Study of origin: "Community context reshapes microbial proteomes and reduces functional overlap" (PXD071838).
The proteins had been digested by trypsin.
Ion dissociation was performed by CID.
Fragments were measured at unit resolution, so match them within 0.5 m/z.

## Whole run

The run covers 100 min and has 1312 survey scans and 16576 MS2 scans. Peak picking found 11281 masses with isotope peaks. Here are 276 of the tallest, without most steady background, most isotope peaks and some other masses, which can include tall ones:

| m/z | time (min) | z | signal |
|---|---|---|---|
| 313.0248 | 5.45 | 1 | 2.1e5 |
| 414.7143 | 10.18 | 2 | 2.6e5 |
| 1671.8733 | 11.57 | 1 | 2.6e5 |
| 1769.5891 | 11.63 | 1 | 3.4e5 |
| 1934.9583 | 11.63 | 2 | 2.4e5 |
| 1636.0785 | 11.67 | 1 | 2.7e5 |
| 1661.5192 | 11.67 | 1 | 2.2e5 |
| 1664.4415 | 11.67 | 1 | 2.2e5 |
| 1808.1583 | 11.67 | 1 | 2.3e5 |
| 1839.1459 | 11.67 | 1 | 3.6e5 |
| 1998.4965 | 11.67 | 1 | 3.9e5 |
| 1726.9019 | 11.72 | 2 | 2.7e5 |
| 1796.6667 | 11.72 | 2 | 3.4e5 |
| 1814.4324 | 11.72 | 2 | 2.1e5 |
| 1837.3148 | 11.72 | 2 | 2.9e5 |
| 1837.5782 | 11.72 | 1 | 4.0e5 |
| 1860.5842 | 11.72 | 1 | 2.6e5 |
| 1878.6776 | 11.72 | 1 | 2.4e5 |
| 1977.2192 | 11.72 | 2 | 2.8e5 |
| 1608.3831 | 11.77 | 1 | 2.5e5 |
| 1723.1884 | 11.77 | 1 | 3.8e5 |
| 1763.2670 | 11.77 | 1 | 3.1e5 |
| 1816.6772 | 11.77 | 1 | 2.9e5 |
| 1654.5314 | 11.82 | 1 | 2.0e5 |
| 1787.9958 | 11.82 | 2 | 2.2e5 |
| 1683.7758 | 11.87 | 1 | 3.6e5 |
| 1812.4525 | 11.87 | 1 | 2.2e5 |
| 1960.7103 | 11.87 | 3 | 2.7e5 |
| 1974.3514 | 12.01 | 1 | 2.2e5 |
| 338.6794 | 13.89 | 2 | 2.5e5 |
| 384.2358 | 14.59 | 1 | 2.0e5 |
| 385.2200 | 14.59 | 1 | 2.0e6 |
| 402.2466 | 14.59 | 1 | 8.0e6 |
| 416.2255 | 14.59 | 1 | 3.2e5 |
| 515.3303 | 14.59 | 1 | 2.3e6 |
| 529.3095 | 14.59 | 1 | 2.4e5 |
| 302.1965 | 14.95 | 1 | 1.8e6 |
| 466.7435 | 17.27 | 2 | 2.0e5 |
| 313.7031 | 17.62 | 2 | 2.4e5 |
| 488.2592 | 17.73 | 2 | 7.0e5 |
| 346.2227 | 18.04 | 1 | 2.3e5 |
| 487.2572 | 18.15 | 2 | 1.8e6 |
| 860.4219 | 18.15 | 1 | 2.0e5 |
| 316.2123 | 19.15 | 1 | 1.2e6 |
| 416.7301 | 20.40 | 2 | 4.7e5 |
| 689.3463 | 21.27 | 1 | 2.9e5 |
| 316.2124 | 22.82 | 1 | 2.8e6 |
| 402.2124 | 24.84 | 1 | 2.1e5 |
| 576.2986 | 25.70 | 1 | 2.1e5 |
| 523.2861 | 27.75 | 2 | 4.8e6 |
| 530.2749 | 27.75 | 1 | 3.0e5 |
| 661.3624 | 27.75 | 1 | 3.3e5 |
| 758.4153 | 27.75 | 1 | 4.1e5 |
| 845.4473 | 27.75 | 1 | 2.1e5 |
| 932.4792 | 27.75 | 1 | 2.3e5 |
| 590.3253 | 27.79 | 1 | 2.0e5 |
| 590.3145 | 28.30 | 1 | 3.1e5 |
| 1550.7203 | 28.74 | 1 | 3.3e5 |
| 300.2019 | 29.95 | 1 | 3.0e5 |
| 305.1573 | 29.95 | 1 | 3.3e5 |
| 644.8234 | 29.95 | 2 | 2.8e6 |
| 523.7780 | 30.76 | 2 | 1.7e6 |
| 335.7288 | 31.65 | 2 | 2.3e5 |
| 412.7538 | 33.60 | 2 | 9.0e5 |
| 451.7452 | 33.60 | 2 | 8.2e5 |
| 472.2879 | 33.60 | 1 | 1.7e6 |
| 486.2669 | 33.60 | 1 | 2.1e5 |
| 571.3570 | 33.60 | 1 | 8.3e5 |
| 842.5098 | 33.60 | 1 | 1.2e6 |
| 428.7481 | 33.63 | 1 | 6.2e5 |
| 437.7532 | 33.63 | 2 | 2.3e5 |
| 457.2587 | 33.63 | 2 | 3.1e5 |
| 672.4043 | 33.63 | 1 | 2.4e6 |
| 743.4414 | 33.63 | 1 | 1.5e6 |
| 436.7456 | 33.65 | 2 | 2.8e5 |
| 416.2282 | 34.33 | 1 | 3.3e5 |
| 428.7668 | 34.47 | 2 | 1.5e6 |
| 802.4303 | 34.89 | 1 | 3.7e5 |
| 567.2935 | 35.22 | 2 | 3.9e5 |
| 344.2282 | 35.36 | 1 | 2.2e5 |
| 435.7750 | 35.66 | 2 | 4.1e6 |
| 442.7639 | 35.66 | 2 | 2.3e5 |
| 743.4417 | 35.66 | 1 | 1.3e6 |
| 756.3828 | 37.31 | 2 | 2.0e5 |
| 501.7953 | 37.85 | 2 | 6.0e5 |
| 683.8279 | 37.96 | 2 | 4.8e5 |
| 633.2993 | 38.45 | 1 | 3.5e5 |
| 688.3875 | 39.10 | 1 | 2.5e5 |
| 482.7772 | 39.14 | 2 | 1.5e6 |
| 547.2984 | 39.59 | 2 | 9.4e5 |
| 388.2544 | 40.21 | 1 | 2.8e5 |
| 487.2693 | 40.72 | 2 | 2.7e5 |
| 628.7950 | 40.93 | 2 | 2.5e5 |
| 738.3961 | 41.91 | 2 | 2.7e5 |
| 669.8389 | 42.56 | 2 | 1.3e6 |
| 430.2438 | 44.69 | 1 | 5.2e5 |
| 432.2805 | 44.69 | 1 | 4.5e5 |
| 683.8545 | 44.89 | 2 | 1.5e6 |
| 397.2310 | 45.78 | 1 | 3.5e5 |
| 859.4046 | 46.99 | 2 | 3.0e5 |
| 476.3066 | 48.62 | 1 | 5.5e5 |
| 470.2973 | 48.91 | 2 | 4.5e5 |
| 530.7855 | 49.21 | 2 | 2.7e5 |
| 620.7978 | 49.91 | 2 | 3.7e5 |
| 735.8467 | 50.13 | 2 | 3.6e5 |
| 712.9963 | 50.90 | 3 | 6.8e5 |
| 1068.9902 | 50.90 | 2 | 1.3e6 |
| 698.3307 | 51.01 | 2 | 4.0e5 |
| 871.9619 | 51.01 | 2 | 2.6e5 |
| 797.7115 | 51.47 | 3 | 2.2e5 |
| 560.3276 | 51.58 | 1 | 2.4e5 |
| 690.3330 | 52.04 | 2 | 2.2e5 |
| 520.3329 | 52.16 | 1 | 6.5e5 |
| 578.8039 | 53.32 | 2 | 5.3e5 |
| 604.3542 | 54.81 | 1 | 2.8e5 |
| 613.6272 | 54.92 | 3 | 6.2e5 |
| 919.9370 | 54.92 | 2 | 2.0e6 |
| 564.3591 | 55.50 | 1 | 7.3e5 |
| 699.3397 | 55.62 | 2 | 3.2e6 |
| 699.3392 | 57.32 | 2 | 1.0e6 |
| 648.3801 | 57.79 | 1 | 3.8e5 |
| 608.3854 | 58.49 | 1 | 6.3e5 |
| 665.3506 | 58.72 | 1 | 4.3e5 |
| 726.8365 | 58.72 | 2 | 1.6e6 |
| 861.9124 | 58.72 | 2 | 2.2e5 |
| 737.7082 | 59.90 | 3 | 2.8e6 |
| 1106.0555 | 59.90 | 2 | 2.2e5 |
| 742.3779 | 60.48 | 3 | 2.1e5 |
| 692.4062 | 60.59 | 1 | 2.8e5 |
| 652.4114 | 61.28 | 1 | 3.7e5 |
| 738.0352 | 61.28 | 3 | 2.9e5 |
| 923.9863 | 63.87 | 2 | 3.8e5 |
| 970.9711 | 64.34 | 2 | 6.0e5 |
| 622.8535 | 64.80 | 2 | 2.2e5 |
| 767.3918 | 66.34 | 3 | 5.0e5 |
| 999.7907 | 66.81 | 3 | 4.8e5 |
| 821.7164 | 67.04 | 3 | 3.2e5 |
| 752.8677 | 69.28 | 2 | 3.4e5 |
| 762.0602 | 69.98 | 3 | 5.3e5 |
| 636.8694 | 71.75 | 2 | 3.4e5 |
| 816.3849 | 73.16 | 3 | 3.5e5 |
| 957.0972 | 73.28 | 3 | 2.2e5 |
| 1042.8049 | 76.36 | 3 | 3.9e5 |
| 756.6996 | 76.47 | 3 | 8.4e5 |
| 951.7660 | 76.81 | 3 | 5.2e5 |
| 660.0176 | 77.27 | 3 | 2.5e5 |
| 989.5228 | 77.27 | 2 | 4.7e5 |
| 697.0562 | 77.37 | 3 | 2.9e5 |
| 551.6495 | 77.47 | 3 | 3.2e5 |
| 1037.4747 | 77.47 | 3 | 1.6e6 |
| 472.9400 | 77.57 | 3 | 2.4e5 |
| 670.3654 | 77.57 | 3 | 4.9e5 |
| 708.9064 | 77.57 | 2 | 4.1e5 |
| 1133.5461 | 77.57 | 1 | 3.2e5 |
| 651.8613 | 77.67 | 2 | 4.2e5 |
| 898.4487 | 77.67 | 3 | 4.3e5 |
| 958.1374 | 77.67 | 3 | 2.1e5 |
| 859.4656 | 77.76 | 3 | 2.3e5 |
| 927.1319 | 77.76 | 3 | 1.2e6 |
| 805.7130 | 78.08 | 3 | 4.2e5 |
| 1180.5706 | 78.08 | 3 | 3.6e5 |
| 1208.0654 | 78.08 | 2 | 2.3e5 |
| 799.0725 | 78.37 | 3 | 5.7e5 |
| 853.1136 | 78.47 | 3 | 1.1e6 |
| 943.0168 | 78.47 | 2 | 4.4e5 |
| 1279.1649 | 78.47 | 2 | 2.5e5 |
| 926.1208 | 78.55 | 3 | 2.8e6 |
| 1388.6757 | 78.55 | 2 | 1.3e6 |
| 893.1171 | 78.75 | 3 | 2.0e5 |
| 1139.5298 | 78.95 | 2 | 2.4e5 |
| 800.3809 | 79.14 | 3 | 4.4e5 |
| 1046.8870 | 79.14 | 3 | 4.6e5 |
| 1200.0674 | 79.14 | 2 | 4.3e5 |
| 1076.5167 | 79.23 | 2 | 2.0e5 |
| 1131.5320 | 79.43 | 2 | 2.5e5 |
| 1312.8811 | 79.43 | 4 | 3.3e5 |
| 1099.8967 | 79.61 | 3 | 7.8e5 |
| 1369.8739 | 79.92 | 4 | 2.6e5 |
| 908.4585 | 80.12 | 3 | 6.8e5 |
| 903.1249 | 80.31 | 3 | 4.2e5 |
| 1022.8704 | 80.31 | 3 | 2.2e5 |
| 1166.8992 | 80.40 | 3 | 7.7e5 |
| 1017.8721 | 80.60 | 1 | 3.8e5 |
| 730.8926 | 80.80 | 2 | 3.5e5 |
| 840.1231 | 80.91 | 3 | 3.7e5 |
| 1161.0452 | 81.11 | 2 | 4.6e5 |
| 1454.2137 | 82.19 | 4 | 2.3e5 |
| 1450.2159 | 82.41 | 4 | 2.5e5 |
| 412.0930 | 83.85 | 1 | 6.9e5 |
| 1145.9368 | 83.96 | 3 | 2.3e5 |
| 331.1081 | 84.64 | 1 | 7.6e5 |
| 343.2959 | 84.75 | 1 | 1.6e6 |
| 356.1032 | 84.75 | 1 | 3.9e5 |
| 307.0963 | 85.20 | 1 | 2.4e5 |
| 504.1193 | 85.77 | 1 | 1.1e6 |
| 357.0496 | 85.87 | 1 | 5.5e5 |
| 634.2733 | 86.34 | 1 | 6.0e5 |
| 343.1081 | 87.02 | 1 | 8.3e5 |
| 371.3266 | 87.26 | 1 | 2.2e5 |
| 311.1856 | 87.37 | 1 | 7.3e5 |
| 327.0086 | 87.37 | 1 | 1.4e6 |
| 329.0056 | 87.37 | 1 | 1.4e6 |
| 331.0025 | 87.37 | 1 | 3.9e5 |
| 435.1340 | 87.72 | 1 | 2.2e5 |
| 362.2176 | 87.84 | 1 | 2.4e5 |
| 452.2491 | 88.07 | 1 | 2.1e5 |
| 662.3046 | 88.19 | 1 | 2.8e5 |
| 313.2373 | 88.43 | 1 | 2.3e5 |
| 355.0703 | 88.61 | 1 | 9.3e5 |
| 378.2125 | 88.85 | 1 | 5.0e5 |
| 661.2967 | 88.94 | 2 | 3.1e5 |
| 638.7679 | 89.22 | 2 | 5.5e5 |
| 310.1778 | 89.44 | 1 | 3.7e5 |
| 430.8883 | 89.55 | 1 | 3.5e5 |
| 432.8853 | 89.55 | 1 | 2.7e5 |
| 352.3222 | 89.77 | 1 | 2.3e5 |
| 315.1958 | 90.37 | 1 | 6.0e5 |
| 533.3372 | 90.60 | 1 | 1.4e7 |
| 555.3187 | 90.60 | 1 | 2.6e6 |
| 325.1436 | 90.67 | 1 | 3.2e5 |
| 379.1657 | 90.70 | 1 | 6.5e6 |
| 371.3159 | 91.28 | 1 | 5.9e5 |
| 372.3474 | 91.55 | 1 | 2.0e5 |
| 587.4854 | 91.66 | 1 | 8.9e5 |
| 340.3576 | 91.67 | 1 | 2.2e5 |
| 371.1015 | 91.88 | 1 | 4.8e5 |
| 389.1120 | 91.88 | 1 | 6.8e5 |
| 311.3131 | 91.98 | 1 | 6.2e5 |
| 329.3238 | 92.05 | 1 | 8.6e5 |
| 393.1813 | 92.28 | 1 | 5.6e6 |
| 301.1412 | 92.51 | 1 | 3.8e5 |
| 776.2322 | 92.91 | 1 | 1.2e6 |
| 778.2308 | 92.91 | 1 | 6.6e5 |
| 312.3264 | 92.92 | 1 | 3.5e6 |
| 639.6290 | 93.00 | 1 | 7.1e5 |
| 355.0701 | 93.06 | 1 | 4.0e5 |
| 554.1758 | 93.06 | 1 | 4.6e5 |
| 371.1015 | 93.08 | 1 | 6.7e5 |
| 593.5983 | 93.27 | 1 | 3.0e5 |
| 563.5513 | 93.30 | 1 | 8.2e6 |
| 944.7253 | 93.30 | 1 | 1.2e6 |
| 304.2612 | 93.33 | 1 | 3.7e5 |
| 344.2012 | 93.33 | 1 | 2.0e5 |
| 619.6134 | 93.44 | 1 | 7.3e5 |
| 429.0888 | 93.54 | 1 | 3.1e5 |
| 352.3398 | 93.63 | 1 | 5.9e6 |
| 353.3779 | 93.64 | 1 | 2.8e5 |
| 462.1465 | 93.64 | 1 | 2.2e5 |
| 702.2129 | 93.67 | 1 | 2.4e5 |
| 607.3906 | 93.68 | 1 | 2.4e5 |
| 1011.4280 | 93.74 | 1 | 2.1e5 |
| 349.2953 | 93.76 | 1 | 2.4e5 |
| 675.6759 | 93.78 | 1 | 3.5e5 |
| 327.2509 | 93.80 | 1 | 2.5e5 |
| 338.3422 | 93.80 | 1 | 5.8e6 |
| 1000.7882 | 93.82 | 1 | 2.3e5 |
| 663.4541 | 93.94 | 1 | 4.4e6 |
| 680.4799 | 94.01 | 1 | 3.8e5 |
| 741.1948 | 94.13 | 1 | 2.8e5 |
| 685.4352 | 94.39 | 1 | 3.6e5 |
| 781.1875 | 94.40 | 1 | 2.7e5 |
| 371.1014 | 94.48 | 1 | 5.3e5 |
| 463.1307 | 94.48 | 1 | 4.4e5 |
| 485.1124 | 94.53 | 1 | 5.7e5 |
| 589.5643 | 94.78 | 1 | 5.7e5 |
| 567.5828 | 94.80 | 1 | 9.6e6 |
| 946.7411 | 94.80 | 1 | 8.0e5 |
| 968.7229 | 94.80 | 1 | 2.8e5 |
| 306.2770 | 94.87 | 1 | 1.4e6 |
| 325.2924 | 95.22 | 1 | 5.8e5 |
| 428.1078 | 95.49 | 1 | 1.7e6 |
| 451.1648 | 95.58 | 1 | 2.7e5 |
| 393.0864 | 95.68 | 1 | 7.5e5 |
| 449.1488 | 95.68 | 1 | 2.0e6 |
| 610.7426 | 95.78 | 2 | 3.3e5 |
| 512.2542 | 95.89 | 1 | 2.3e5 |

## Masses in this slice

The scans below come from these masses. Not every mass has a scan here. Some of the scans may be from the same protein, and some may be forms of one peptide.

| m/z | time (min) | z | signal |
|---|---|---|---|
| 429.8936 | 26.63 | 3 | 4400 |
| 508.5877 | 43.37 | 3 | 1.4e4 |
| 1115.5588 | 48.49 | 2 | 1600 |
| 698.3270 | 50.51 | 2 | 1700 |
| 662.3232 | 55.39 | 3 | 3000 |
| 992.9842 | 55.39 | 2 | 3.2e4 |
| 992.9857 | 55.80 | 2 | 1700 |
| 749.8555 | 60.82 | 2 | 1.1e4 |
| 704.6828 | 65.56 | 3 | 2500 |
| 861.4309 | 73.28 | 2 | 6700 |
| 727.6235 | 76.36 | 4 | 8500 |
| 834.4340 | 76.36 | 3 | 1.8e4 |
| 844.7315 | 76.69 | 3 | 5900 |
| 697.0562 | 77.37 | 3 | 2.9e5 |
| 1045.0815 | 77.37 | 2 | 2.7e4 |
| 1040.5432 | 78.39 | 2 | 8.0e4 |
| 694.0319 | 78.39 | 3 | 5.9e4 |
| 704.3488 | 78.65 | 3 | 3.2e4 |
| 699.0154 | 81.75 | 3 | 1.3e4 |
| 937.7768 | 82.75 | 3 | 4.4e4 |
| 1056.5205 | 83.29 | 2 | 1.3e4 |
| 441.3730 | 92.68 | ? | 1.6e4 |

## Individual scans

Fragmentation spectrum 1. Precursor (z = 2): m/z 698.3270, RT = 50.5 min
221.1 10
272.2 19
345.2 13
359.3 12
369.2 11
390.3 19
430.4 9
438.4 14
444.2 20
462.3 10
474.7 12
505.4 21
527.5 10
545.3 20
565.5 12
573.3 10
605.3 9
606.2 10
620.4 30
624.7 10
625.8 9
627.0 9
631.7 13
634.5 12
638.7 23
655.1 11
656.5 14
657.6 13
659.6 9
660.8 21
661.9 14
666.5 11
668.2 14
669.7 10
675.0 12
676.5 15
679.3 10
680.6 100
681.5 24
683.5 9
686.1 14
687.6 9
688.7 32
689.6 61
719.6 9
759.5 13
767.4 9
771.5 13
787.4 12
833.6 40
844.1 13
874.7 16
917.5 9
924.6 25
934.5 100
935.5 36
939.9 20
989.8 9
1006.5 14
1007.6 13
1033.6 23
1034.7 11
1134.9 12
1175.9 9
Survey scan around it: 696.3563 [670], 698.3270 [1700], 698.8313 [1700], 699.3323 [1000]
Assignment: FGGTVTNVDDWGK
Reliability: confident
Assignments: 390.3 [y3], 505.4 [y4], 620.4 [y5], 719.6 [y6], 833.6 [y7], 934.5 [y8], 1033.6 [y9], 462.3 [b5], 1006.5 [b10], 917.5 [y8-NH3], 345.2 [b4-H2O], 444.2 [b5-H2O], 545.3 [b6-H2O], 759.5 [b8-NH3], 689.6 [parent-H2O(2+)], 935.5 [y8 iso1], 1034.7 [y9 iso1]

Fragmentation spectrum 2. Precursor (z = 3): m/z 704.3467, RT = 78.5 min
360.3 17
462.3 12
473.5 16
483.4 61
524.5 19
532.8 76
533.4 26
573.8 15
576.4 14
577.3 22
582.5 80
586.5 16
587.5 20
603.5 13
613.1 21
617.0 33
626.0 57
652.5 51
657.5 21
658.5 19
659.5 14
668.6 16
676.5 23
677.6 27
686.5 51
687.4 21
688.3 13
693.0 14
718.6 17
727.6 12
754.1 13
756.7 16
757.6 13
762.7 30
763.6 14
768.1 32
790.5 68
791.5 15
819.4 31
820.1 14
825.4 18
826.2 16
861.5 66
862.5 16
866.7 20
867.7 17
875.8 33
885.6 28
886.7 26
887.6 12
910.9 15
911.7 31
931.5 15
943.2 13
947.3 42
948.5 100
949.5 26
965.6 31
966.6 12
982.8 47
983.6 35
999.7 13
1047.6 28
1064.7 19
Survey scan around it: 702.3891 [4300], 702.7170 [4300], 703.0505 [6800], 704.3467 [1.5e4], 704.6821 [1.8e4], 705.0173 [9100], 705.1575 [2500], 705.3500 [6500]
Assignment: M[+15.9949]NKYELAVVVSANVDDEAK
Reliability: confident
Assignments: 462.3 [y4], 577.3 [y5], 676.5 [y6], 790.5 [y7], 861.5 [y8], 948.5 [y9], 1047.6 [y10], 573.8 [y11(2+)], 982.8 [y18(2+)], 866.7 [b7], 965.6 [b8], 483.4 [b8(2+)], 1064.7 [b9], 532.8 [b9(2+)], 582.5 [b10(2+)], 626.0 [b11(2+)], 718.6 [b13(2+)], 768.1 [b14(2+)], 931.5 [y9-NH3], 791.5 [y7 iso1], 862.5 [y8 iso1], 949.5 [y9 iso1], 966.6 [b8 iso1]

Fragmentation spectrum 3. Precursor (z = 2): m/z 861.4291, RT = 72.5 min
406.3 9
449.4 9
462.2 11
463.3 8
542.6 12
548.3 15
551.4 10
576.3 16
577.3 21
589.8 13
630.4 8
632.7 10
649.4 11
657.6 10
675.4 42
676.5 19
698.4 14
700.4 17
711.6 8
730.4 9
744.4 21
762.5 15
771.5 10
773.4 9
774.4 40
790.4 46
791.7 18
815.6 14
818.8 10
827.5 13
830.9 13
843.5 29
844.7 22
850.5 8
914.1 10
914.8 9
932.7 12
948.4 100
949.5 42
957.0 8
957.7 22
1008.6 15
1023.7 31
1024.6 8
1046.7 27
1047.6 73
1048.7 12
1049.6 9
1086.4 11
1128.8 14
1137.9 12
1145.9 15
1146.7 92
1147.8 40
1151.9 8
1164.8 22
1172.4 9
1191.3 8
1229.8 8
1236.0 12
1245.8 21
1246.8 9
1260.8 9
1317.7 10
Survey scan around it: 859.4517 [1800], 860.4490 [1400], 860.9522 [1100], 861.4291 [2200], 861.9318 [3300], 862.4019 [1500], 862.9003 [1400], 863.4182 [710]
Relative to scan 2, the neutral mass is about 389.17 Da lighter. The peaks in common include that scan's y4, y5, y6, y7, y9 and y10. Shifted by that mass: that scan's b8 to 576.3 (b5 here), b9 to 675.4 (b6 here).
Assignment: YELAVVVSANVDDEAK
Reliability: confident
Assignments: 462.2 [y4], 577.3 [y5], 676.5 [y6], 790.4 [y7], 948.4 [y9], 1047.6 [y10], 1146.7 [y11], 1245.8 [y12], 406.3 [b3], 576.3 [b5], 675.4 [b6], 774.4 [b7], 932.7 [b9], 1046.7 [b10], 1260.8 [b12], 843.5 [b8-H2O], 449.4 [a4], 949.5 [y9 iso1], 1048.7 [y10 iso1], 1147.8 [y11 iso1], 1246.8 [y12 iso1]

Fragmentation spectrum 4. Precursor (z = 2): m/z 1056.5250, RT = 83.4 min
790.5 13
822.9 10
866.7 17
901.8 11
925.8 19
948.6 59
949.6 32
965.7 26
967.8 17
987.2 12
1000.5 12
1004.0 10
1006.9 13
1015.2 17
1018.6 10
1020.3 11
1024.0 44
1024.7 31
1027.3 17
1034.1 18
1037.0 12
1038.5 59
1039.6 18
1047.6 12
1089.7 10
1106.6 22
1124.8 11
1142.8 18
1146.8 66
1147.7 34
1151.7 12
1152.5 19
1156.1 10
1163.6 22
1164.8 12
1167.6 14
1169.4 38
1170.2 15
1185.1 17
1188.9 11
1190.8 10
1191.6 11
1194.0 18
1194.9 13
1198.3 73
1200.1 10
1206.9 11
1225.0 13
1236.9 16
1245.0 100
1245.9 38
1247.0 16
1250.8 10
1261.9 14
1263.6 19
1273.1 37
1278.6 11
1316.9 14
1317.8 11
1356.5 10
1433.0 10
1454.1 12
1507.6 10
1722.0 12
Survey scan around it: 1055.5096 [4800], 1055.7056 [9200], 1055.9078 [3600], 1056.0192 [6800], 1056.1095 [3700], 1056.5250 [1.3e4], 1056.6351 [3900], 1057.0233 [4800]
Assignment: M[+15.9949]NKYELAVVVSANVDDEAK selected as M+1
Reliability: confident
Assignments: 790.5 [y7], 948.6 [y9], 1146.8 [y11], 1316.9 [y13], 1722.0 [y16], 925.8 [y17(2+)], 866.7 [b7], 965.7 [b8], 1163.6 [b10], 1250.8 [b11], 949.6 [y9 iso1], 1147.7 [y11 iso1], 1317.8 [y13 iso1]

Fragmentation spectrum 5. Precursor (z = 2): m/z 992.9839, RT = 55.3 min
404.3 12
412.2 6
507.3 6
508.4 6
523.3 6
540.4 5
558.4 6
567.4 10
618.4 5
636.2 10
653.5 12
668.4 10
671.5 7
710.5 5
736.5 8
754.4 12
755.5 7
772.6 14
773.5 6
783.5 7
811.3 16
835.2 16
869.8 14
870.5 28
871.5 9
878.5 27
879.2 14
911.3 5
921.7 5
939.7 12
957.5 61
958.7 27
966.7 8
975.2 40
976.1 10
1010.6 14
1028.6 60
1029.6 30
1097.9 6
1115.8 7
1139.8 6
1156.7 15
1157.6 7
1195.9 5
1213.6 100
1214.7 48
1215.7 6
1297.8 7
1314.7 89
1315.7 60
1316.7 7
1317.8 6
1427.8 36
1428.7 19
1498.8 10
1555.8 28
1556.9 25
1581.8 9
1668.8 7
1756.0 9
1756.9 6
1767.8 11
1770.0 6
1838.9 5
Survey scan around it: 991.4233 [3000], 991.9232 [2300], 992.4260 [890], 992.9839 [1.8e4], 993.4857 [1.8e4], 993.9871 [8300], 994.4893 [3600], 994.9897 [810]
Assignment: TQSLGALTGQASSDTYWAK
Reliability: confident
Assignments: 404.3 [y3], 567.4 [y4], 668.4 [y5], 783.5 [y6], 870.5 [y7], 957.5 [y8], 1156.7 [y10], 1213.6 [y11], 1314.7 [y12], 1427.8 [y13], 1498.8 [y14], 1555.8 [y15], 1668.8 [y16], 835.2 [y16(2+)], 1756.0 [y17], 878.5 [y17(2+)], 558.4 [b6], 671.5 [b7], 772.6 [b8], 1115.8 [b12], 1581.8 [b16], 1767.8 [b17], 1838.9 [b18], 412.2 [b4-H2O], 540.4 [b6-H2O], 653.5 [b7-H2O], 754.4 [b8-H2O], 1010.6 [b11-H2O or y9-H2O], 1028.6 [y9 or b11], 773.5 [b8 iso1], 871.5 [y7 iso1], 958.7 [y8 iso1], 1157.6 [y10 iso1], 1214.7 [y11 iso1], 1315.7 [y12 iso1], 1428.7 [y13 iso1], 1556.9 [y15 iso1], 1756.9 [y17 iso1]

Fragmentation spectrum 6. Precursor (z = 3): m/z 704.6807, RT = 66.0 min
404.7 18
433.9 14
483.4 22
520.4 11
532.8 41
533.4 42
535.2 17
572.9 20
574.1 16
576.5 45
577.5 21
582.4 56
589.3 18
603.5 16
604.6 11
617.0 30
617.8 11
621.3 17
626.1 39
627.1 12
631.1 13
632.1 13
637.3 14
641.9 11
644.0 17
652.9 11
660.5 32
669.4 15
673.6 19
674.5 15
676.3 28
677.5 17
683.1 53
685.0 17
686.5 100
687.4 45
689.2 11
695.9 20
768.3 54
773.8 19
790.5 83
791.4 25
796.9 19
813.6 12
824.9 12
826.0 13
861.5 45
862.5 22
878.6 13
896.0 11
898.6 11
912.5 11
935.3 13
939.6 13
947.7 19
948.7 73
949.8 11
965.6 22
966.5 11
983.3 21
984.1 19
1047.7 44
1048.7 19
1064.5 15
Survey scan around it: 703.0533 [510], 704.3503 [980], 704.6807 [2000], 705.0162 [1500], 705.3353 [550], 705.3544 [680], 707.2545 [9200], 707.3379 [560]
Assignment: M[+15.9949]NKYELAVVVSANVDDEAK selected as M+1
Reliability: probable
Assignments: 676.3 [y6], 790.5 [y7], 861.5 [y8], 948.7 [y9], 1047.7 [y10], 433.9 [b7(2+)], 965.6 [b8], 483.4 [b8(2+)], 1064.5 [b9], 532.8 [b9(2+)], 582.4 [b10(2+)], 626.1 [b11(2+)], 768.3 [b14(2+)], 947.7 [b17(2+) or b8-H2O], 791.4 [y7 iso1], 862.5 [y8 iso1], 949.8 [y9 iso1], 966.5 [b8 iso1], 1048.7 [y10 iso1]

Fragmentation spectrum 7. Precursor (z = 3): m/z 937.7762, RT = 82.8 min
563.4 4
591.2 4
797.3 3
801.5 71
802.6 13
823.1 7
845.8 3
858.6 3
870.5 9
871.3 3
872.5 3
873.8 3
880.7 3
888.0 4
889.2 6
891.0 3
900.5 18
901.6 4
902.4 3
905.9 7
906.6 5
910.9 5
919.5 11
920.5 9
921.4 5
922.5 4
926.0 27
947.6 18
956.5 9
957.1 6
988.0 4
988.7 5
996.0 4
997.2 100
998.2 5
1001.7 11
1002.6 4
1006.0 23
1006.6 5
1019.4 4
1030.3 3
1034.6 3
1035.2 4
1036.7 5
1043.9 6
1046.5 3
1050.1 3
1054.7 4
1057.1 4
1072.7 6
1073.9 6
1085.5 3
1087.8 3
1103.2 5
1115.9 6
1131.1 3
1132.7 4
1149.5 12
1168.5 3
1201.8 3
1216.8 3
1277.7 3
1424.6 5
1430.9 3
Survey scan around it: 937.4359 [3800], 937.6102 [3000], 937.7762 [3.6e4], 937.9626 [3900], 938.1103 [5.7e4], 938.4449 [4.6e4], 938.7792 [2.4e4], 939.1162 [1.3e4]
Assignment: QTEGFYYFIQFDAEATVPAELESR
Reliability: confident
Assignments: 801.5 [y7], 900.5 [y8], 1001.7 [y9], 1072.7 [y10], 1201.8 [y11], 563.4 [b5], 1149.5 [b9], 1277.7 [b10], 1424.6 [b11], 870.5 [b14(2+)], 956.5 [b16(2+)], 1006.0 [b17(2+)], 947.6 [b16-H2O(2+)], 997.2 [b17-H2O(2+)], 802.6 [y7 iso1], 901.6 [y8 iso1], 1002.6 [y9 iso1]

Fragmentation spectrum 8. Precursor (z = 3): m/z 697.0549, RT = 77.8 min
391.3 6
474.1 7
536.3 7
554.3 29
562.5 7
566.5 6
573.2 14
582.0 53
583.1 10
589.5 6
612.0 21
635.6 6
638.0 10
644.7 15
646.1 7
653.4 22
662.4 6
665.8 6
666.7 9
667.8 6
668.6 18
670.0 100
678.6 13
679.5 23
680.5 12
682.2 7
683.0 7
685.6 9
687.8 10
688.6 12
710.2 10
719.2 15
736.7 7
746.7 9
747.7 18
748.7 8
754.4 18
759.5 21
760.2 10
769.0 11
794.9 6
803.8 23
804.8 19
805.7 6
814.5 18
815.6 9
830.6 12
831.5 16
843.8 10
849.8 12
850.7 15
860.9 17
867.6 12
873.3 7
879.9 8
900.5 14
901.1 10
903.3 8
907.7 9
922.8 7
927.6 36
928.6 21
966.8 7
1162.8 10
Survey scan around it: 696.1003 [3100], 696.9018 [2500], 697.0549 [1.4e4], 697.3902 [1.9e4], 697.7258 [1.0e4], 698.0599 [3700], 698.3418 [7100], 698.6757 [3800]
Assignment: TADKGDLIIPVVITVYTDR
Reliability: confident
Assignments: 391.3 [y3], 554.3 [y4], 653.4 [y5], 754.4 [y6], 867.6 [y7], 1162.8 [y10], 582.0 [y10(2+)], 814.5 [b8], 927.6 [b9], 562.5 [b11(2+)], 612.0 [b12(2+)], 668.6 [b13(2+)], 719.2 [b14(2+)], 536.3 [y4-H2O], 710.2 [b14-H2O(2+)], 815.6 [b8 iso1], 928.6 [b9 iso1]

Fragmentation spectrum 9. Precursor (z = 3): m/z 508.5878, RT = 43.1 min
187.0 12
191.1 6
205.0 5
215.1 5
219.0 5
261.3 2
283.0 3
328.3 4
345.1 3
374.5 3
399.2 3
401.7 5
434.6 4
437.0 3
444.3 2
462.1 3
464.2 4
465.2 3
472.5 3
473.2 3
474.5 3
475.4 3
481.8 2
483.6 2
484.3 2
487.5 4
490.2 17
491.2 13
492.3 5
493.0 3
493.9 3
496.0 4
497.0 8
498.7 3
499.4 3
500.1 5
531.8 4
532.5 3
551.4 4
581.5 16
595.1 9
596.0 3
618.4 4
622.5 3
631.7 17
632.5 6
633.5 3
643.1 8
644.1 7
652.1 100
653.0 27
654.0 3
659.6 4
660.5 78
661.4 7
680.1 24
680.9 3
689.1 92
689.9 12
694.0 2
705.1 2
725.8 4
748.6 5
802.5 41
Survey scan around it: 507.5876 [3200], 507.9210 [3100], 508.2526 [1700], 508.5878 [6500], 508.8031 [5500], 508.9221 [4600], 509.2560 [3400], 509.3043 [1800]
Assignment: FGGTVTNVDDWGKK
Reliability: confident
Assignments: 581.5 [y10(2+)], 631.7 [y11(2+)], 660.5 [y12(2+)], 689.1 [y13(2+)], 205.0 [b2], 187.0 [b2-H2O]

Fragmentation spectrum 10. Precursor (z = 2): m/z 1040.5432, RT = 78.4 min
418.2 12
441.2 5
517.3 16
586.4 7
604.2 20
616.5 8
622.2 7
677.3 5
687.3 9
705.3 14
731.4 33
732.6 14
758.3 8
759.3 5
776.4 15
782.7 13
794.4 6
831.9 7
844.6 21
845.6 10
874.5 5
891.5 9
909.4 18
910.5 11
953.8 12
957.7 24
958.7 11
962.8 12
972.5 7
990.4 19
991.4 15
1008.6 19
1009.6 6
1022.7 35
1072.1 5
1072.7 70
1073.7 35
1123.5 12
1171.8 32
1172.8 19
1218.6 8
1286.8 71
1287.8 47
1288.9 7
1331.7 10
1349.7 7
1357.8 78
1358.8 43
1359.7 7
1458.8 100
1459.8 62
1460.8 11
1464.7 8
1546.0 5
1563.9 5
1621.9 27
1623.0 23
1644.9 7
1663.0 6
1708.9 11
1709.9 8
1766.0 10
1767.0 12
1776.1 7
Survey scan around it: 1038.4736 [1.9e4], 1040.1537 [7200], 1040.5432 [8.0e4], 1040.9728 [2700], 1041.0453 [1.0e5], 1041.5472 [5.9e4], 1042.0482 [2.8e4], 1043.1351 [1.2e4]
Assignment: VGSAGSYTADVDLLDVVLASK
Reliability: confident
Assignments: 418.2 [y4], 517.3 [y5], 616.5 [y6], 731.4 [y7], 844.6 [y8], 957.7 [y9], 1072.7 [y10], 1171.8 [y11], 586.4 [y11(2+)], 1286.8 [y12], 1357.8 [y13], 1458.8 [y14], 1621.9 [y15], 1708.9 [y16], 1766.0 [y17], 962.8 [y19(2+)], 622.2 [b7], 794.4 [b9], 909.4 [b10], 1008.6 [b11], 1123.5 [b12], 1349.7 [b14], 1464.7 [b15], 1563.9 [b16], 1663.0 [b17], 1776.1 [b18], 874.5 [y17-H2O(2+)], 441.2 [b6-H2O], 604.2 [b7-H2O], 705.3 [b8-H2O], 776.4 [b9-H2O], 891.5 [b10-H2O], 1218.6 [b13-H2O], 1331.7 [b14-H2O], 1644.9 [b17-H2O], 732.6 [y7 iso1], 845.6 [y8 iso1], 910.5 [b10 iso1], 958.7 [y9 iso1], 1009.6 [b11 iso1], 1073.7 [y10 iso1], 1172.8 [y11 iso1], 1287.8 [y12 iso1], 1358.8 [y13 iso1], 1459.8 [y14 iso1], 1623.0 [y15 iso1], 1709.9 [y16 iso1], 1767.0 [y17 iso1]

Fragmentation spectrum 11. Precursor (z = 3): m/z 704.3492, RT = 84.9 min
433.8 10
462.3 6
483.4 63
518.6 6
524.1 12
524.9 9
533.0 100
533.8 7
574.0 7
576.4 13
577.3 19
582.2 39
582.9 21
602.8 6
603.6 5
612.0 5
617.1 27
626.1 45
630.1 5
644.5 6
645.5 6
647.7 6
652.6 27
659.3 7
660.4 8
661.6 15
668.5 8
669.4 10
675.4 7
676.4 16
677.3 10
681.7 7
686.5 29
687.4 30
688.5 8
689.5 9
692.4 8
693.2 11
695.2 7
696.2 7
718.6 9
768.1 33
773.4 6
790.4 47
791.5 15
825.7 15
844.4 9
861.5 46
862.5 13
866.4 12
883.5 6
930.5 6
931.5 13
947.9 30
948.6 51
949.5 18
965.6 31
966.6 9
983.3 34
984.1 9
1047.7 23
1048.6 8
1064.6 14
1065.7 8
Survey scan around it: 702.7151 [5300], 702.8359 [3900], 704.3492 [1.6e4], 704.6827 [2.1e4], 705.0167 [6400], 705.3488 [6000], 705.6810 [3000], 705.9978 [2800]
The same precursor as scan 2, but 6 min later. Shared peaks include that scan's b13(2+), b14(2+), y4, y5, y6, y7, y8 and y9.
Assignment: M[+15.9949]NKYELAVVVSANVDDEAK
Reliability: confident
Assignments: 462.3 [y4], 577.3 [y5], 676.4 [y6], 790.4 [y7], 861.5 [y8], 948.6 [y9], 866.4 [b7], 433.8 [b7(2+)], 965.6 [b8], 483.4 [b8(2+)], 1064.6 [b9], 533.0 [b9(2+)], 582.2 [b10(2+)], 626.1 [b11(2+)], 661.6 [b12(2+)], 718.6 [b13(2+)], 768.1 [b14(2+)], 825.7 [b15(2+)], 983.3 [b18(2+)], 773.4 [y7-NH3], 844.4 [y8-NH3], 930.5 [y9-H2O], 617.1 [b11-H2O(2+)], 652.6 [b12-H2O(2+)], 791.5 [y7 iso1], 862.5 [y8 iso1], 949.5 [y9 iso1], 966.6 [b8 iso1], 1065.7 [b9 iso1]

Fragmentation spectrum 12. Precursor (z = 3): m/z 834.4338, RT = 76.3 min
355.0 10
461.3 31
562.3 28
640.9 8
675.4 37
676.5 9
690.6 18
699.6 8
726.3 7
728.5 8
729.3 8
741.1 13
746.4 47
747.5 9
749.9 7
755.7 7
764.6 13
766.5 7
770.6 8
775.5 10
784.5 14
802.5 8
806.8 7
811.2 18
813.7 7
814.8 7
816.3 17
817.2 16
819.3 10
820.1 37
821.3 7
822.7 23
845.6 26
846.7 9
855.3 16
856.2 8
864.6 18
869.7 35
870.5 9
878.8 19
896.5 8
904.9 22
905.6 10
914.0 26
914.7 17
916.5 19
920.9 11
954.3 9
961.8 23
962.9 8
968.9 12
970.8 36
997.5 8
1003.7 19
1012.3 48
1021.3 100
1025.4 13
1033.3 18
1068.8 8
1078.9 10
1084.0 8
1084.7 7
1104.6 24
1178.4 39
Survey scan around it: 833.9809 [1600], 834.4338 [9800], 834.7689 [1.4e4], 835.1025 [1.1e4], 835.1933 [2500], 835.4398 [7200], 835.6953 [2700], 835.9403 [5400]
Assignment: LYNEAHGIVEATVTSAVALTDAQK
Reliability: confident
Assignments: 461.3 [y4], 562.3 [y5], 675.4 [y6], 746.4 [y7], 845.6 [y8], 916.5 [y9], 1003.7 [y10], 1104.6 [y11], 802.5 [y16(2+)], 997.5 [b9], 699.6 [b13(2+)], 749.9 [b14(2+)], 914.0 [b18(2+)], 970.8 [b19(2+)], 1021.3 [b20(2+)], 1078.9 [b21(2+)], 1178.4 [b23(2+)], 640.9 [b12-H2O(2+)], 690.6 [b13-H2O(2+)], 741.1 [b14-H2O(2+)], 784.5 [b15-H2O(2+)], 820.1 [b16-H2O(2+)], 869.7 [b17-H2O(2+)], 1012.3 [b20-H2O(2+)], 728.5 [y7-H2O or b6], 878.8 [b17(2+) or y18-H2O(2+)], 676.5 [y6 iso1], 747.5 [y7 iso1], 846.7 [y8 iso1]

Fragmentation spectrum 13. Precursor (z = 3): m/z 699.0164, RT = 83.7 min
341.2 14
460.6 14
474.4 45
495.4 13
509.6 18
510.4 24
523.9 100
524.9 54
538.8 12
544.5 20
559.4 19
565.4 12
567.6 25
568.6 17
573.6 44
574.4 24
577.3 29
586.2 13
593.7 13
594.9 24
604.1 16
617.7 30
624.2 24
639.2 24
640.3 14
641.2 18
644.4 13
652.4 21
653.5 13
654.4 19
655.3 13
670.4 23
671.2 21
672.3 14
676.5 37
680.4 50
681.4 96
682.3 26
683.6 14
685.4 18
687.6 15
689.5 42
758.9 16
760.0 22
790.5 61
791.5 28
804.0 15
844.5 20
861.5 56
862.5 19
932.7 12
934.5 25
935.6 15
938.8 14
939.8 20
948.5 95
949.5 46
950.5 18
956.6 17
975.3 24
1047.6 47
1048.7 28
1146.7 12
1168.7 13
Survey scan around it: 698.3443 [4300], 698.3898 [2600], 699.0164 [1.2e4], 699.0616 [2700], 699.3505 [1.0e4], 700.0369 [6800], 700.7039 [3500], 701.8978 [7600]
Compared with scan 2, the neutral mass is about 15.99 Da lighter. Shared peaks include scan 2's y5, y6, y7, y8, y9 and y10. Shifted by that mass, divided by the ion's charge: that scan's b14(2+) to 760.0.
Assignment: MNKYELAVVVSANVDDEAK
Reliability: confident
Assignments: 577.3 [y5], 676.5 [y6], 790.5 [y7], 861.5 [y8], 948.5 [y9], 1047.6 [y10], 1146.7 [y11], 760.0 [b14(2+)], 939.8 [b17(2+)], 975.3 [b18(2+)], 559.4 [y5-H2O], 844.5 [y8-NH3], 617.7 [y17(3+) or b11(2+)], 791.5 [y7 iso1], 862.5 [y8 iso1]

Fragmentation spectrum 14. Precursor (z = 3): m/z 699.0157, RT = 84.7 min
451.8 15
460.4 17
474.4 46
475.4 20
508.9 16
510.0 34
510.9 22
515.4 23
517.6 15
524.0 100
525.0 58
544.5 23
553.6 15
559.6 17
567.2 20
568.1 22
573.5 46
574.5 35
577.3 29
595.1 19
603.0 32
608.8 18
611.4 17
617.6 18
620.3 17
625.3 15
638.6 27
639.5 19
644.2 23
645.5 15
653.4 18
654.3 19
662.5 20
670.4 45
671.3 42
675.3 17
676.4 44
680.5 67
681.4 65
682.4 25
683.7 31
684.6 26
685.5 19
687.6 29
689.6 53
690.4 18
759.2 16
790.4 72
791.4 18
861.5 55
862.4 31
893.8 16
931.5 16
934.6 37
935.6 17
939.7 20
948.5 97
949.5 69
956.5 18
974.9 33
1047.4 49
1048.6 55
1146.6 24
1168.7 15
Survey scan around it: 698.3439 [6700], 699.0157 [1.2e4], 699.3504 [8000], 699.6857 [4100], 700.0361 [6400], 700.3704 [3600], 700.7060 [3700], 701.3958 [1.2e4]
The same precursor as scan 13. Recurring here: that scan's b18(2+), y5, y6, y7, y8, y9, y10 and y11.
Assignment: MNKYELAVVVSANVDDEAK
Reliability: confident
Assignments: 577.3 [y5], 676.4 [y6], 790.4 [y7], 861.5 [y8], 948.5 [y9], 1047.4 [y10], 1146.6 [y11], 1048.6 [b9], 653.4 [b12(2+)], 939.7 [b17(2+)], 974.9 [b18(2+)], 931.5 [b8-H2O or y9-NH3], 791.4 [y7 iso1], 862.4 [y8 iso1]

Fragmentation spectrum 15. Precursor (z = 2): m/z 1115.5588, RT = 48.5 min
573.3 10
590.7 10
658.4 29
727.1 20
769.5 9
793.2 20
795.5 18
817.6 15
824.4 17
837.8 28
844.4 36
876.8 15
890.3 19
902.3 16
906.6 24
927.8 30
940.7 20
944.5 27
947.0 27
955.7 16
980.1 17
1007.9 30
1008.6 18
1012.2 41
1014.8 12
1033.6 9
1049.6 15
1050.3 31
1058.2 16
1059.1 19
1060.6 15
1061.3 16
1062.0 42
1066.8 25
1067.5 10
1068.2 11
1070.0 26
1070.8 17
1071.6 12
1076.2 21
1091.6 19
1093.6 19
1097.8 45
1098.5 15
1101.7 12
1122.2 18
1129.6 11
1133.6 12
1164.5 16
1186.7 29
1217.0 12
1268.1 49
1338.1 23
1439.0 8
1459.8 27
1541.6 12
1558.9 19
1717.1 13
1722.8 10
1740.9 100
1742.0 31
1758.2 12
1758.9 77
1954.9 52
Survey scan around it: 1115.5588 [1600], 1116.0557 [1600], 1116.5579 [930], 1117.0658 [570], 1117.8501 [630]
Assignment: VVEGESAVNESALTGESVPVEK
Reliability: probable
Assignments: 658.4 [y6], 844.4 [y8], 1129.6 [y11], 1459.8 [y14], 1558.9 [y15], 1717.1 [y17], 1758.9 [b18], 1954.9 [b20], 769.5 [y7-H2O], 1740.9 [b18-H2O], 573.3 [a6], 1742.0 [b18-H2O iso1]

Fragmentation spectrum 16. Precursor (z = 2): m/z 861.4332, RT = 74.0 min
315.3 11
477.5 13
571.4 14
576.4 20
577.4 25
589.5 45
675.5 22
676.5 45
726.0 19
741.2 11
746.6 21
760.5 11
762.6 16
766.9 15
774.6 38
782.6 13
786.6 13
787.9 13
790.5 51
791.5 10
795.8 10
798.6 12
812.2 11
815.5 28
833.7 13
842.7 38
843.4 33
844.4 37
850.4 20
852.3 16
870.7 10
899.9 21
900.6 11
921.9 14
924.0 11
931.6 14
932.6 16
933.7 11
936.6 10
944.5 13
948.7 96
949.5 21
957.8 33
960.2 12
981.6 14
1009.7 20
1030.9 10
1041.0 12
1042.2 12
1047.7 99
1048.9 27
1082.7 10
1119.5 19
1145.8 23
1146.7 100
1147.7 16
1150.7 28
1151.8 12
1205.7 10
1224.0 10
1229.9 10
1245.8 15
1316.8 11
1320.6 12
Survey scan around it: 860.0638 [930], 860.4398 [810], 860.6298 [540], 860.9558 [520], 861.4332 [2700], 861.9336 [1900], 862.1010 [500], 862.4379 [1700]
Same precursor as scan 3. The peaks in common include scan 3's b9, y5, y6, y7, y9, y10, y11 and y12.
Assignment: YELAVVVSANVDDEAK
Reliability: confident
Assignments: 577.4 [y5], 676.5 [y6], 790.5 [y7], 948.7 [y9], 1047.7 [y10], 1146.7 [y11], 1245.8 [y12], 1316.8 [y13], 477.5 [b4], 576.4 [b5], 675.5 [b6], 774.6 [b7], 932.6 [b9], 1145.8 [b11], 931.6 [y9-NH3], 746.6 [a7], 791.5 [y7 iso1], 933.7 [b9 iso1], 949.5 [y9 iso1], 1048.9 [y10 iso1], 1147.7 [y11 iso1]

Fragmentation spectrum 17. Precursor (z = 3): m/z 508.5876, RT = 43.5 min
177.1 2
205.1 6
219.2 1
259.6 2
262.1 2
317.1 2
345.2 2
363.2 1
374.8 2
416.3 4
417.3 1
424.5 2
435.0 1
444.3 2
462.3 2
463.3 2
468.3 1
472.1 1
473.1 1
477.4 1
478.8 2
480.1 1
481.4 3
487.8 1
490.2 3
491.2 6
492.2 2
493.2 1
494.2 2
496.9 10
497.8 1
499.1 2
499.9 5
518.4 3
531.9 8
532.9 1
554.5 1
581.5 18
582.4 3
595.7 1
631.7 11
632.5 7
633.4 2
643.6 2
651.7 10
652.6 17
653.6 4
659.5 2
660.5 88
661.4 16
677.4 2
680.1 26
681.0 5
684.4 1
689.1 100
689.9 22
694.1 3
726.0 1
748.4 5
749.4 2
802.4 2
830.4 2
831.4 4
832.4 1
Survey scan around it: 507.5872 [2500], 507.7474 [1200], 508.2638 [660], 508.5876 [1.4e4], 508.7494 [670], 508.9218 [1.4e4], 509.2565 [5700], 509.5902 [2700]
The same precursor as scan 9 and at about the same time. Shared peaks include scan 9's b2, y10(2+), y11(2+), y12(2+) and y13(2+).
Assignment: FGGTVTNVDDWGKK
Reliability: confident
Assignments: 518.4 [y4], 748.4 [y6], 481.4 [y8(2+)], 531.9 [y9(2+)], 581.5 [y10(2+)], 631.7 [y11(2+)], 660.5 [y12(2+)], 689.1 [y13(2+)], 205.1 [b2], 462.3 [b5], 651.7 [y12-H2O(2+)], 680.1 [y13-H2O(2+)], 749.4 [y6 iso1]

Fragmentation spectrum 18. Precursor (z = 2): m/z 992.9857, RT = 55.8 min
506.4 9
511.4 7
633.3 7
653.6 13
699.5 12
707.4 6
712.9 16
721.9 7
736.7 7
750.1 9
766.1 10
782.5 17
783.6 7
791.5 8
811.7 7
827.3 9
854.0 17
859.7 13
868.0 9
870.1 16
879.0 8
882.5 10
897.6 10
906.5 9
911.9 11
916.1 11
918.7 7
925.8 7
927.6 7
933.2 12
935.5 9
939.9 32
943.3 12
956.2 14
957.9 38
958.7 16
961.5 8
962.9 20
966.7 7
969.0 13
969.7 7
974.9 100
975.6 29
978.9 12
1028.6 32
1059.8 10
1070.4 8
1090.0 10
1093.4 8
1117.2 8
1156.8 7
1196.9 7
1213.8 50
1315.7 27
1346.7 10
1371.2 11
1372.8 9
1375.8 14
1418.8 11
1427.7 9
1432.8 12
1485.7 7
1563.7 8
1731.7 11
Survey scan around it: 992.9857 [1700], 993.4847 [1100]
Same precursor as scan 5. Shared peaks include scan 5's y10, y11 and y13.
Assignment: TQSLGALTGQASSDTYWAK
Reliability: confident
Assignments: 1028.6 [y9], 1156.8 [y10], 1213.8 [y11], 1427.7 [y13], 750.1 [y14(2+)], 1418.8 [b15], 653.6 [b7-H2O], 811.7 [b9-H2O], 957.9 [b10 or y8]

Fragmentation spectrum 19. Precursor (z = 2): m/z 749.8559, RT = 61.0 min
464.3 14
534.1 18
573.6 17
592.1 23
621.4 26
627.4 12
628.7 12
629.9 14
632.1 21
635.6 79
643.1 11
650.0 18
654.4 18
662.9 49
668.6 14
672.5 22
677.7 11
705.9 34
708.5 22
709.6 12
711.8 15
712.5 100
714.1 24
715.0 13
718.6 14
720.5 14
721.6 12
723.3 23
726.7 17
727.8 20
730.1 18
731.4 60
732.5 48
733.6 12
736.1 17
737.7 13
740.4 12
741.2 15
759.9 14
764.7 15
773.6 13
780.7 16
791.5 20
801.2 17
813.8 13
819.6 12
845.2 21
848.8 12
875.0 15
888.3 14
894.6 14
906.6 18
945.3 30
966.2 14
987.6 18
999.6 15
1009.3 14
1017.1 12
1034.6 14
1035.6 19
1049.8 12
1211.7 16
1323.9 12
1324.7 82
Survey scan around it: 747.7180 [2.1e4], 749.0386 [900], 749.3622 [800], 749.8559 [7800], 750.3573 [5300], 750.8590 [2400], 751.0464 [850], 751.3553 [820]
Assignment: AAVEEAGYEYAGIVG
Reliability: probable
Assignments: 708.5 [y7], 999.6 [y10], 791.5 [b8], 1211.7 [b12], 1324.7 [b13], 741.2 [parent-H2O(2+)], 709.6 [y7 iso1]

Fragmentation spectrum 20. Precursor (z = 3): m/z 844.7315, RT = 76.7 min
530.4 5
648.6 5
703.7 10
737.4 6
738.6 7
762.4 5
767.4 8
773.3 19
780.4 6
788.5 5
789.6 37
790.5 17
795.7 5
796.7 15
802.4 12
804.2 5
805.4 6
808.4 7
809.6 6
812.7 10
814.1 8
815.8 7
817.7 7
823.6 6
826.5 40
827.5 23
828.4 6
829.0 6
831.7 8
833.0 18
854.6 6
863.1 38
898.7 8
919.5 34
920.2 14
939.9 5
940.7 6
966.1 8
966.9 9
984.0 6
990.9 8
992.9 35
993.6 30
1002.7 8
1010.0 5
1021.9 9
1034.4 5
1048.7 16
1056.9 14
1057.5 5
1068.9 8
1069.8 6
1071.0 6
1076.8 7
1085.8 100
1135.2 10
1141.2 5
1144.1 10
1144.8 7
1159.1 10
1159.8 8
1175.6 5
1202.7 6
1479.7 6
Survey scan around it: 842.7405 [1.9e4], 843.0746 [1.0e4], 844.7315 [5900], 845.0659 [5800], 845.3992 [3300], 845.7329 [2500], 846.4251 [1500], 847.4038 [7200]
Assignment: GASFGQFLFTADSLSNVHEYDAR
Reliability: confident
Assignments: 703.7 [y12(2+)], 789.6 [y14(2+)], 863.1 [y15(2+)], 919.5 [y16(2+)], 992.9 [y17(2+)], 1056.9 [y18(2+)], 1085.8 [y19(2+)], 1159.1 [y20(2+)], 1202.7 [y21(2+)], 802.4 [y21(3+)], 808.4 [b8], 940.7 [b18(2+)], 1144.1 [b21(2+)], 1135.2 [b21-H2O(2+)], 773.3 [y6-NH3 or y20(3+)]

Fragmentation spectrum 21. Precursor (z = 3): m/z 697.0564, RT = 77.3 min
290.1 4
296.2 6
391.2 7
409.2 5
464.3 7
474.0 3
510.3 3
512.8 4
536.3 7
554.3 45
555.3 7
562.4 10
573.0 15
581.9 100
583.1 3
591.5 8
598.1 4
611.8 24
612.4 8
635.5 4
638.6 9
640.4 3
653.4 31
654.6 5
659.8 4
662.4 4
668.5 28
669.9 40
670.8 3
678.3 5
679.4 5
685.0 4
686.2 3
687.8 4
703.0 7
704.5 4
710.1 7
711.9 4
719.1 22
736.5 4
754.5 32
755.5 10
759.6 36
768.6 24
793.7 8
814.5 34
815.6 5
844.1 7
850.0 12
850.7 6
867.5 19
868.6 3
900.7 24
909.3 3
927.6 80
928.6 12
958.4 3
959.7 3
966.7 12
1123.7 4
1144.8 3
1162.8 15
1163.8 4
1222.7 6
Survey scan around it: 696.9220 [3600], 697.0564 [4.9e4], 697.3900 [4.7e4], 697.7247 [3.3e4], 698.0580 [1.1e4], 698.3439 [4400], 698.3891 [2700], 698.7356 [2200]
Same precursor as scan 8 and at about the same time. Shared peaks include that scan's b14(2+), y3, y4, y5, y6, y7, y10 and y10(2+).
Assignment: TADKGDLIIPVVITVYTDR
Reliability: confident
Assignments: 391.2 [y3], 554.3 [y4], 653.4 [y5], 754.5 [y6], 867.5 [y7], 966.7 [y8], 1162.8 [y10], 581.9 [y10(2+)], 638.6 [y11(2+)], 814.5 [b8], 927.6 [b9], 464.3 [b9(2+)], 512.8 [b10(2+)], 1123.7 [b11], 562.4 [b11(2+)], 1222.7 [b12], 611.8 [b12(2+)], 668.5 [b13(2+)], 719.1 [b14(2+)], 768.6 [b15(2+)], 850.0 [b16(2+)], 900.7 [b17(2+)], 536.3 [y4-H2O], 573.0 [y10-H2O(2+)], 759.6 [b15-H2O(2+)], 555.3 [y4 iso1], 755.5 [y6 iso1], 815.6 [b8 iso1], 868.6 [y7 iso1], 928.6 [b9 iso1], 1163.8 [y10 iso1]

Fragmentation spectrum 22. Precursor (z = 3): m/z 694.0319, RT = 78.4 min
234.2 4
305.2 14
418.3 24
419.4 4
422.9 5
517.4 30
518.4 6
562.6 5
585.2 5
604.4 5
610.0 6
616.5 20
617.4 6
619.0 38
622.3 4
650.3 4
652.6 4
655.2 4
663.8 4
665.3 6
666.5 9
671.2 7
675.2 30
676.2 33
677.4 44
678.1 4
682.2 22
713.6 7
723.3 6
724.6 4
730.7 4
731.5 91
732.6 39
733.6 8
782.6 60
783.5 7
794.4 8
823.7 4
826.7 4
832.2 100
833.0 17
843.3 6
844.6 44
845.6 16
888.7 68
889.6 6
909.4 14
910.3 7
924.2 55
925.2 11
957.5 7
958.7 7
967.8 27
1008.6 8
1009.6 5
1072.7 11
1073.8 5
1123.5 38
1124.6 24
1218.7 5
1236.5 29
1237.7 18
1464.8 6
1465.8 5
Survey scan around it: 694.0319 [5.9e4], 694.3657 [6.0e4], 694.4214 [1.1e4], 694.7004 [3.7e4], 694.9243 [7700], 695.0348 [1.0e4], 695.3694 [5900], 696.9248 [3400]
The same neutral mass as scan 10, in a different charge state and at about the same time. Shared peaks include that scan's b15, y4, y5, y6, y7, y8, y9 and y10.
Assignment: VGSAGSYTADVDLLDVVLASK
Reliability: confident
Assignments: 234.2 [y2], 305.2 [y3], 418.3 [y4], 517.4 [y5], 616.5 [y6], 731.5 [y7], 844.6 [y8], 422.9 [y8(2+)], 957.5 [y9], 1072.7 [y10], 622.3 [b7], 723.3 [b8], 794.4 [b9], 909.4 [b10], 1008.6 [b11], 1123.5 [b12], 1236.5 [b13], 619.0 [b13(2+)], 675.2 [b14(2+)], 1464.8 [b15], 782.6 [b16(2+)], 832.2 [b17(2+)], 888.7 [b18(2+)], 924.2 [b19(2+)], 967.8 [b20(2+)], 604.4 [b7-H2O], 1218.7 [b13-H2O], 610.0 [b13-H2O(2+)], 666.5 [b14-H2O(2+)], 419.4 [y4 iso1], 518.4 [y5 iso1], 617.4 [y6 iso1], 732.6 [y7 iso1], 845.6 [y8 iso1], 910.3 [b10 iso1], 1009.6 [b11 iso1], 1073.8 [y10 iso1], 1124.6 [b12 iso1], 1237.7 [b13 iso1], 1465.8 [b15 iso1]

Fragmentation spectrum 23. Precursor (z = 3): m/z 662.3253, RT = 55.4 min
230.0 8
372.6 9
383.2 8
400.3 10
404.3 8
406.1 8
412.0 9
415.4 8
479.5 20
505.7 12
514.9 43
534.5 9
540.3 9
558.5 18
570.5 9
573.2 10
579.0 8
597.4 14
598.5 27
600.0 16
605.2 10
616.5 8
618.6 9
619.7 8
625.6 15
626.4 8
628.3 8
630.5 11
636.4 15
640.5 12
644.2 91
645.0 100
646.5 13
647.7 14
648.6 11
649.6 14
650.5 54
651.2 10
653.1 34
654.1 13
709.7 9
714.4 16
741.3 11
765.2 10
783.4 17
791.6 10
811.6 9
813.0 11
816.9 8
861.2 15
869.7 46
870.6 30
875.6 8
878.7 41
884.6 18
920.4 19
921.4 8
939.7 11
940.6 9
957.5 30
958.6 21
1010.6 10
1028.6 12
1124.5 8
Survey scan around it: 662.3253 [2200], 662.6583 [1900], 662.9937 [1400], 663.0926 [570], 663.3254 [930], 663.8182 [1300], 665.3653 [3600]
The same neutral mass as scan 5, in a different charge state and at about the same time. Recurring here: that scan's y3, y6, y8 and y17(2+).
Assignment: TQSLGALTGQASSDTYWAK
Reliability: probable
Assignments: 404.3 [y3], 783.4 [y6], 957.5 [y8], 579.0 [y10(2+)], 714.4 [y13(2+)], 878.7 [y17(2+)], 230.0 [b2], 415.4 [b9(2+)], 791.6 [b16(2+)], 884.6 [b17(2+)], 920.4 [b18(2+)], 869.7 [y17-H2O(2+)], 540.3 [b6-H2O], 406.1 [b9-H2O(2+)], 875.6 [b17-H2O(2+)], 479.5 [b10(2+) or y8(2+)], 514.9 [y9(2+) or b11(2+)], 558.5 [b12(2+) or b6], 650.5 [b14-H2O(2+) or y5-H2O], 1010.6 [b11-H2O or y9-H2O], 1028.6 [b11 or y9], 958.6 [y8 iso1]

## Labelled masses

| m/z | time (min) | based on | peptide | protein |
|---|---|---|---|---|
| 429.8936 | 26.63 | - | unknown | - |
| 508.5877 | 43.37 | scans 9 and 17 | FGGTVTNVDDWGKK | rpsF |
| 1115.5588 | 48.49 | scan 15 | VVEGESAVNESALTGESVPVEK | P-type Cu(+) transporter (A0A1M6CMG8) |
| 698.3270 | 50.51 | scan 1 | FGGTVTNVDDWGK | rpsF |
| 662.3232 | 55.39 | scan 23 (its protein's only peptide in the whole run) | TQSLGALTGQASSDTYWAK | Protein-export membrane protein SecG (A0A1M5QFD8) (rests on one peptide) |
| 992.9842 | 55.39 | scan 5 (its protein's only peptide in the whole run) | TQSLGALTGQASSDTYWAK | Protein-export membrane protein SecG (A0A1M5QFD8) (rests on one peptide) |
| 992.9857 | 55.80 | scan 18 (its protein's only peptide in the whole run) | TQSLGALTGQASSDTYWAK | Protein-export membrane protein SecG (A0A1M5QFD8) (rests on one peptide) |
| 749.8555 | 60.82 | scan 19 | AAVEEAGYEYAGIVG | P-type Cu(+) transporter (A0A1M6CMG8) |
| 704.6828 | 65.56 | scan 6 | M[+15.9949]NKYELAVVVSANVDDEAK selected as M+1 | rpsF |
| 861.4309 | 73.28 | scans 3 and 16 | YELAVVVSANVDDEAK | rpsF |
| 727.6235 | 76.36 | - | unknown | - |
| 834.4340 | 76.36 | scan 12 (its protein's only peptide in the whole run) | LYNEAHGIVEATVTSAVALTDAQK | atpH (rests on one peptide) |
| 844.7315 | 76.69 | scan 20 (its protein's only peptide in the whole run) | GASFGQFLFTADSLSNVHEYDAR | Uridine phosphorylase (A0A1M6GAB7) (rests on one peptide) |
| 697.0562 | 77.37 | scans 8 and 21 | TADKGDLIIPVVITVYTDR | rplK |
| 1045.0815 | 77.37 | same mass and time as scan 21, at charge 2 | TADKGDLIIPVVITVYTDR | rplK |
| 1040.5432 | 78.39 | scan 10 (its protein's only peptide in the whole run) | VGSAGSYTADVDLLDVVLASK | Uridine phosphorylase (A0A1M6FZT1) (rests on one peptide) |
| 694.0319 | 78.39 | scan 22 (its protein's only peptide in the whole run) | VGSAGSYTADVDLLDVVLASK | Uridine phosphorylase (A0A1M6FZT1) (rests on one peptide) |
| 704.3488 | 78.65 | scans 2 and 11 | M[+15.9949]NKYELAVVVSANVDDEAK | rpsF |
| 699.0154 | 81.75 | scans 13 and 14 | MNKYELAVVVSANVDDEAK | rpsF |
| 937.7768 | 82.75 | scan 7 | QTEGFYYFIQFDAEATVPAELESR | rpsF |
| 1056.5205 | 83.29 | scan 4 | M[+15.9949]NKYELAVVVSANVDDEAK selected as M+1 | rpsF |
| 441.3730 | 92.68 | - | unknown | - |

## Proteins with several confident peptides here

- Scans 1, 2, 3, 4, 6, 7, 9, 11, 13, 14, 16 and 17: 5 peptides of Small ribosomal subunit protein bS6 (rpsF, A0A1M5Y0I8, Butyrivibrio fibrisolvens). These scans cover residues 1-19, 33-46 and 55-78 of its 96 residues.
- Scans 15 and 19: 2 peptides of P-type Cu(+) transporter (SAMN02745229_03361, A0A1M6CMG8, Butyrivibrio fibrisolvens). These scans cover residues 279-300 and 910-924 of its 924 residues.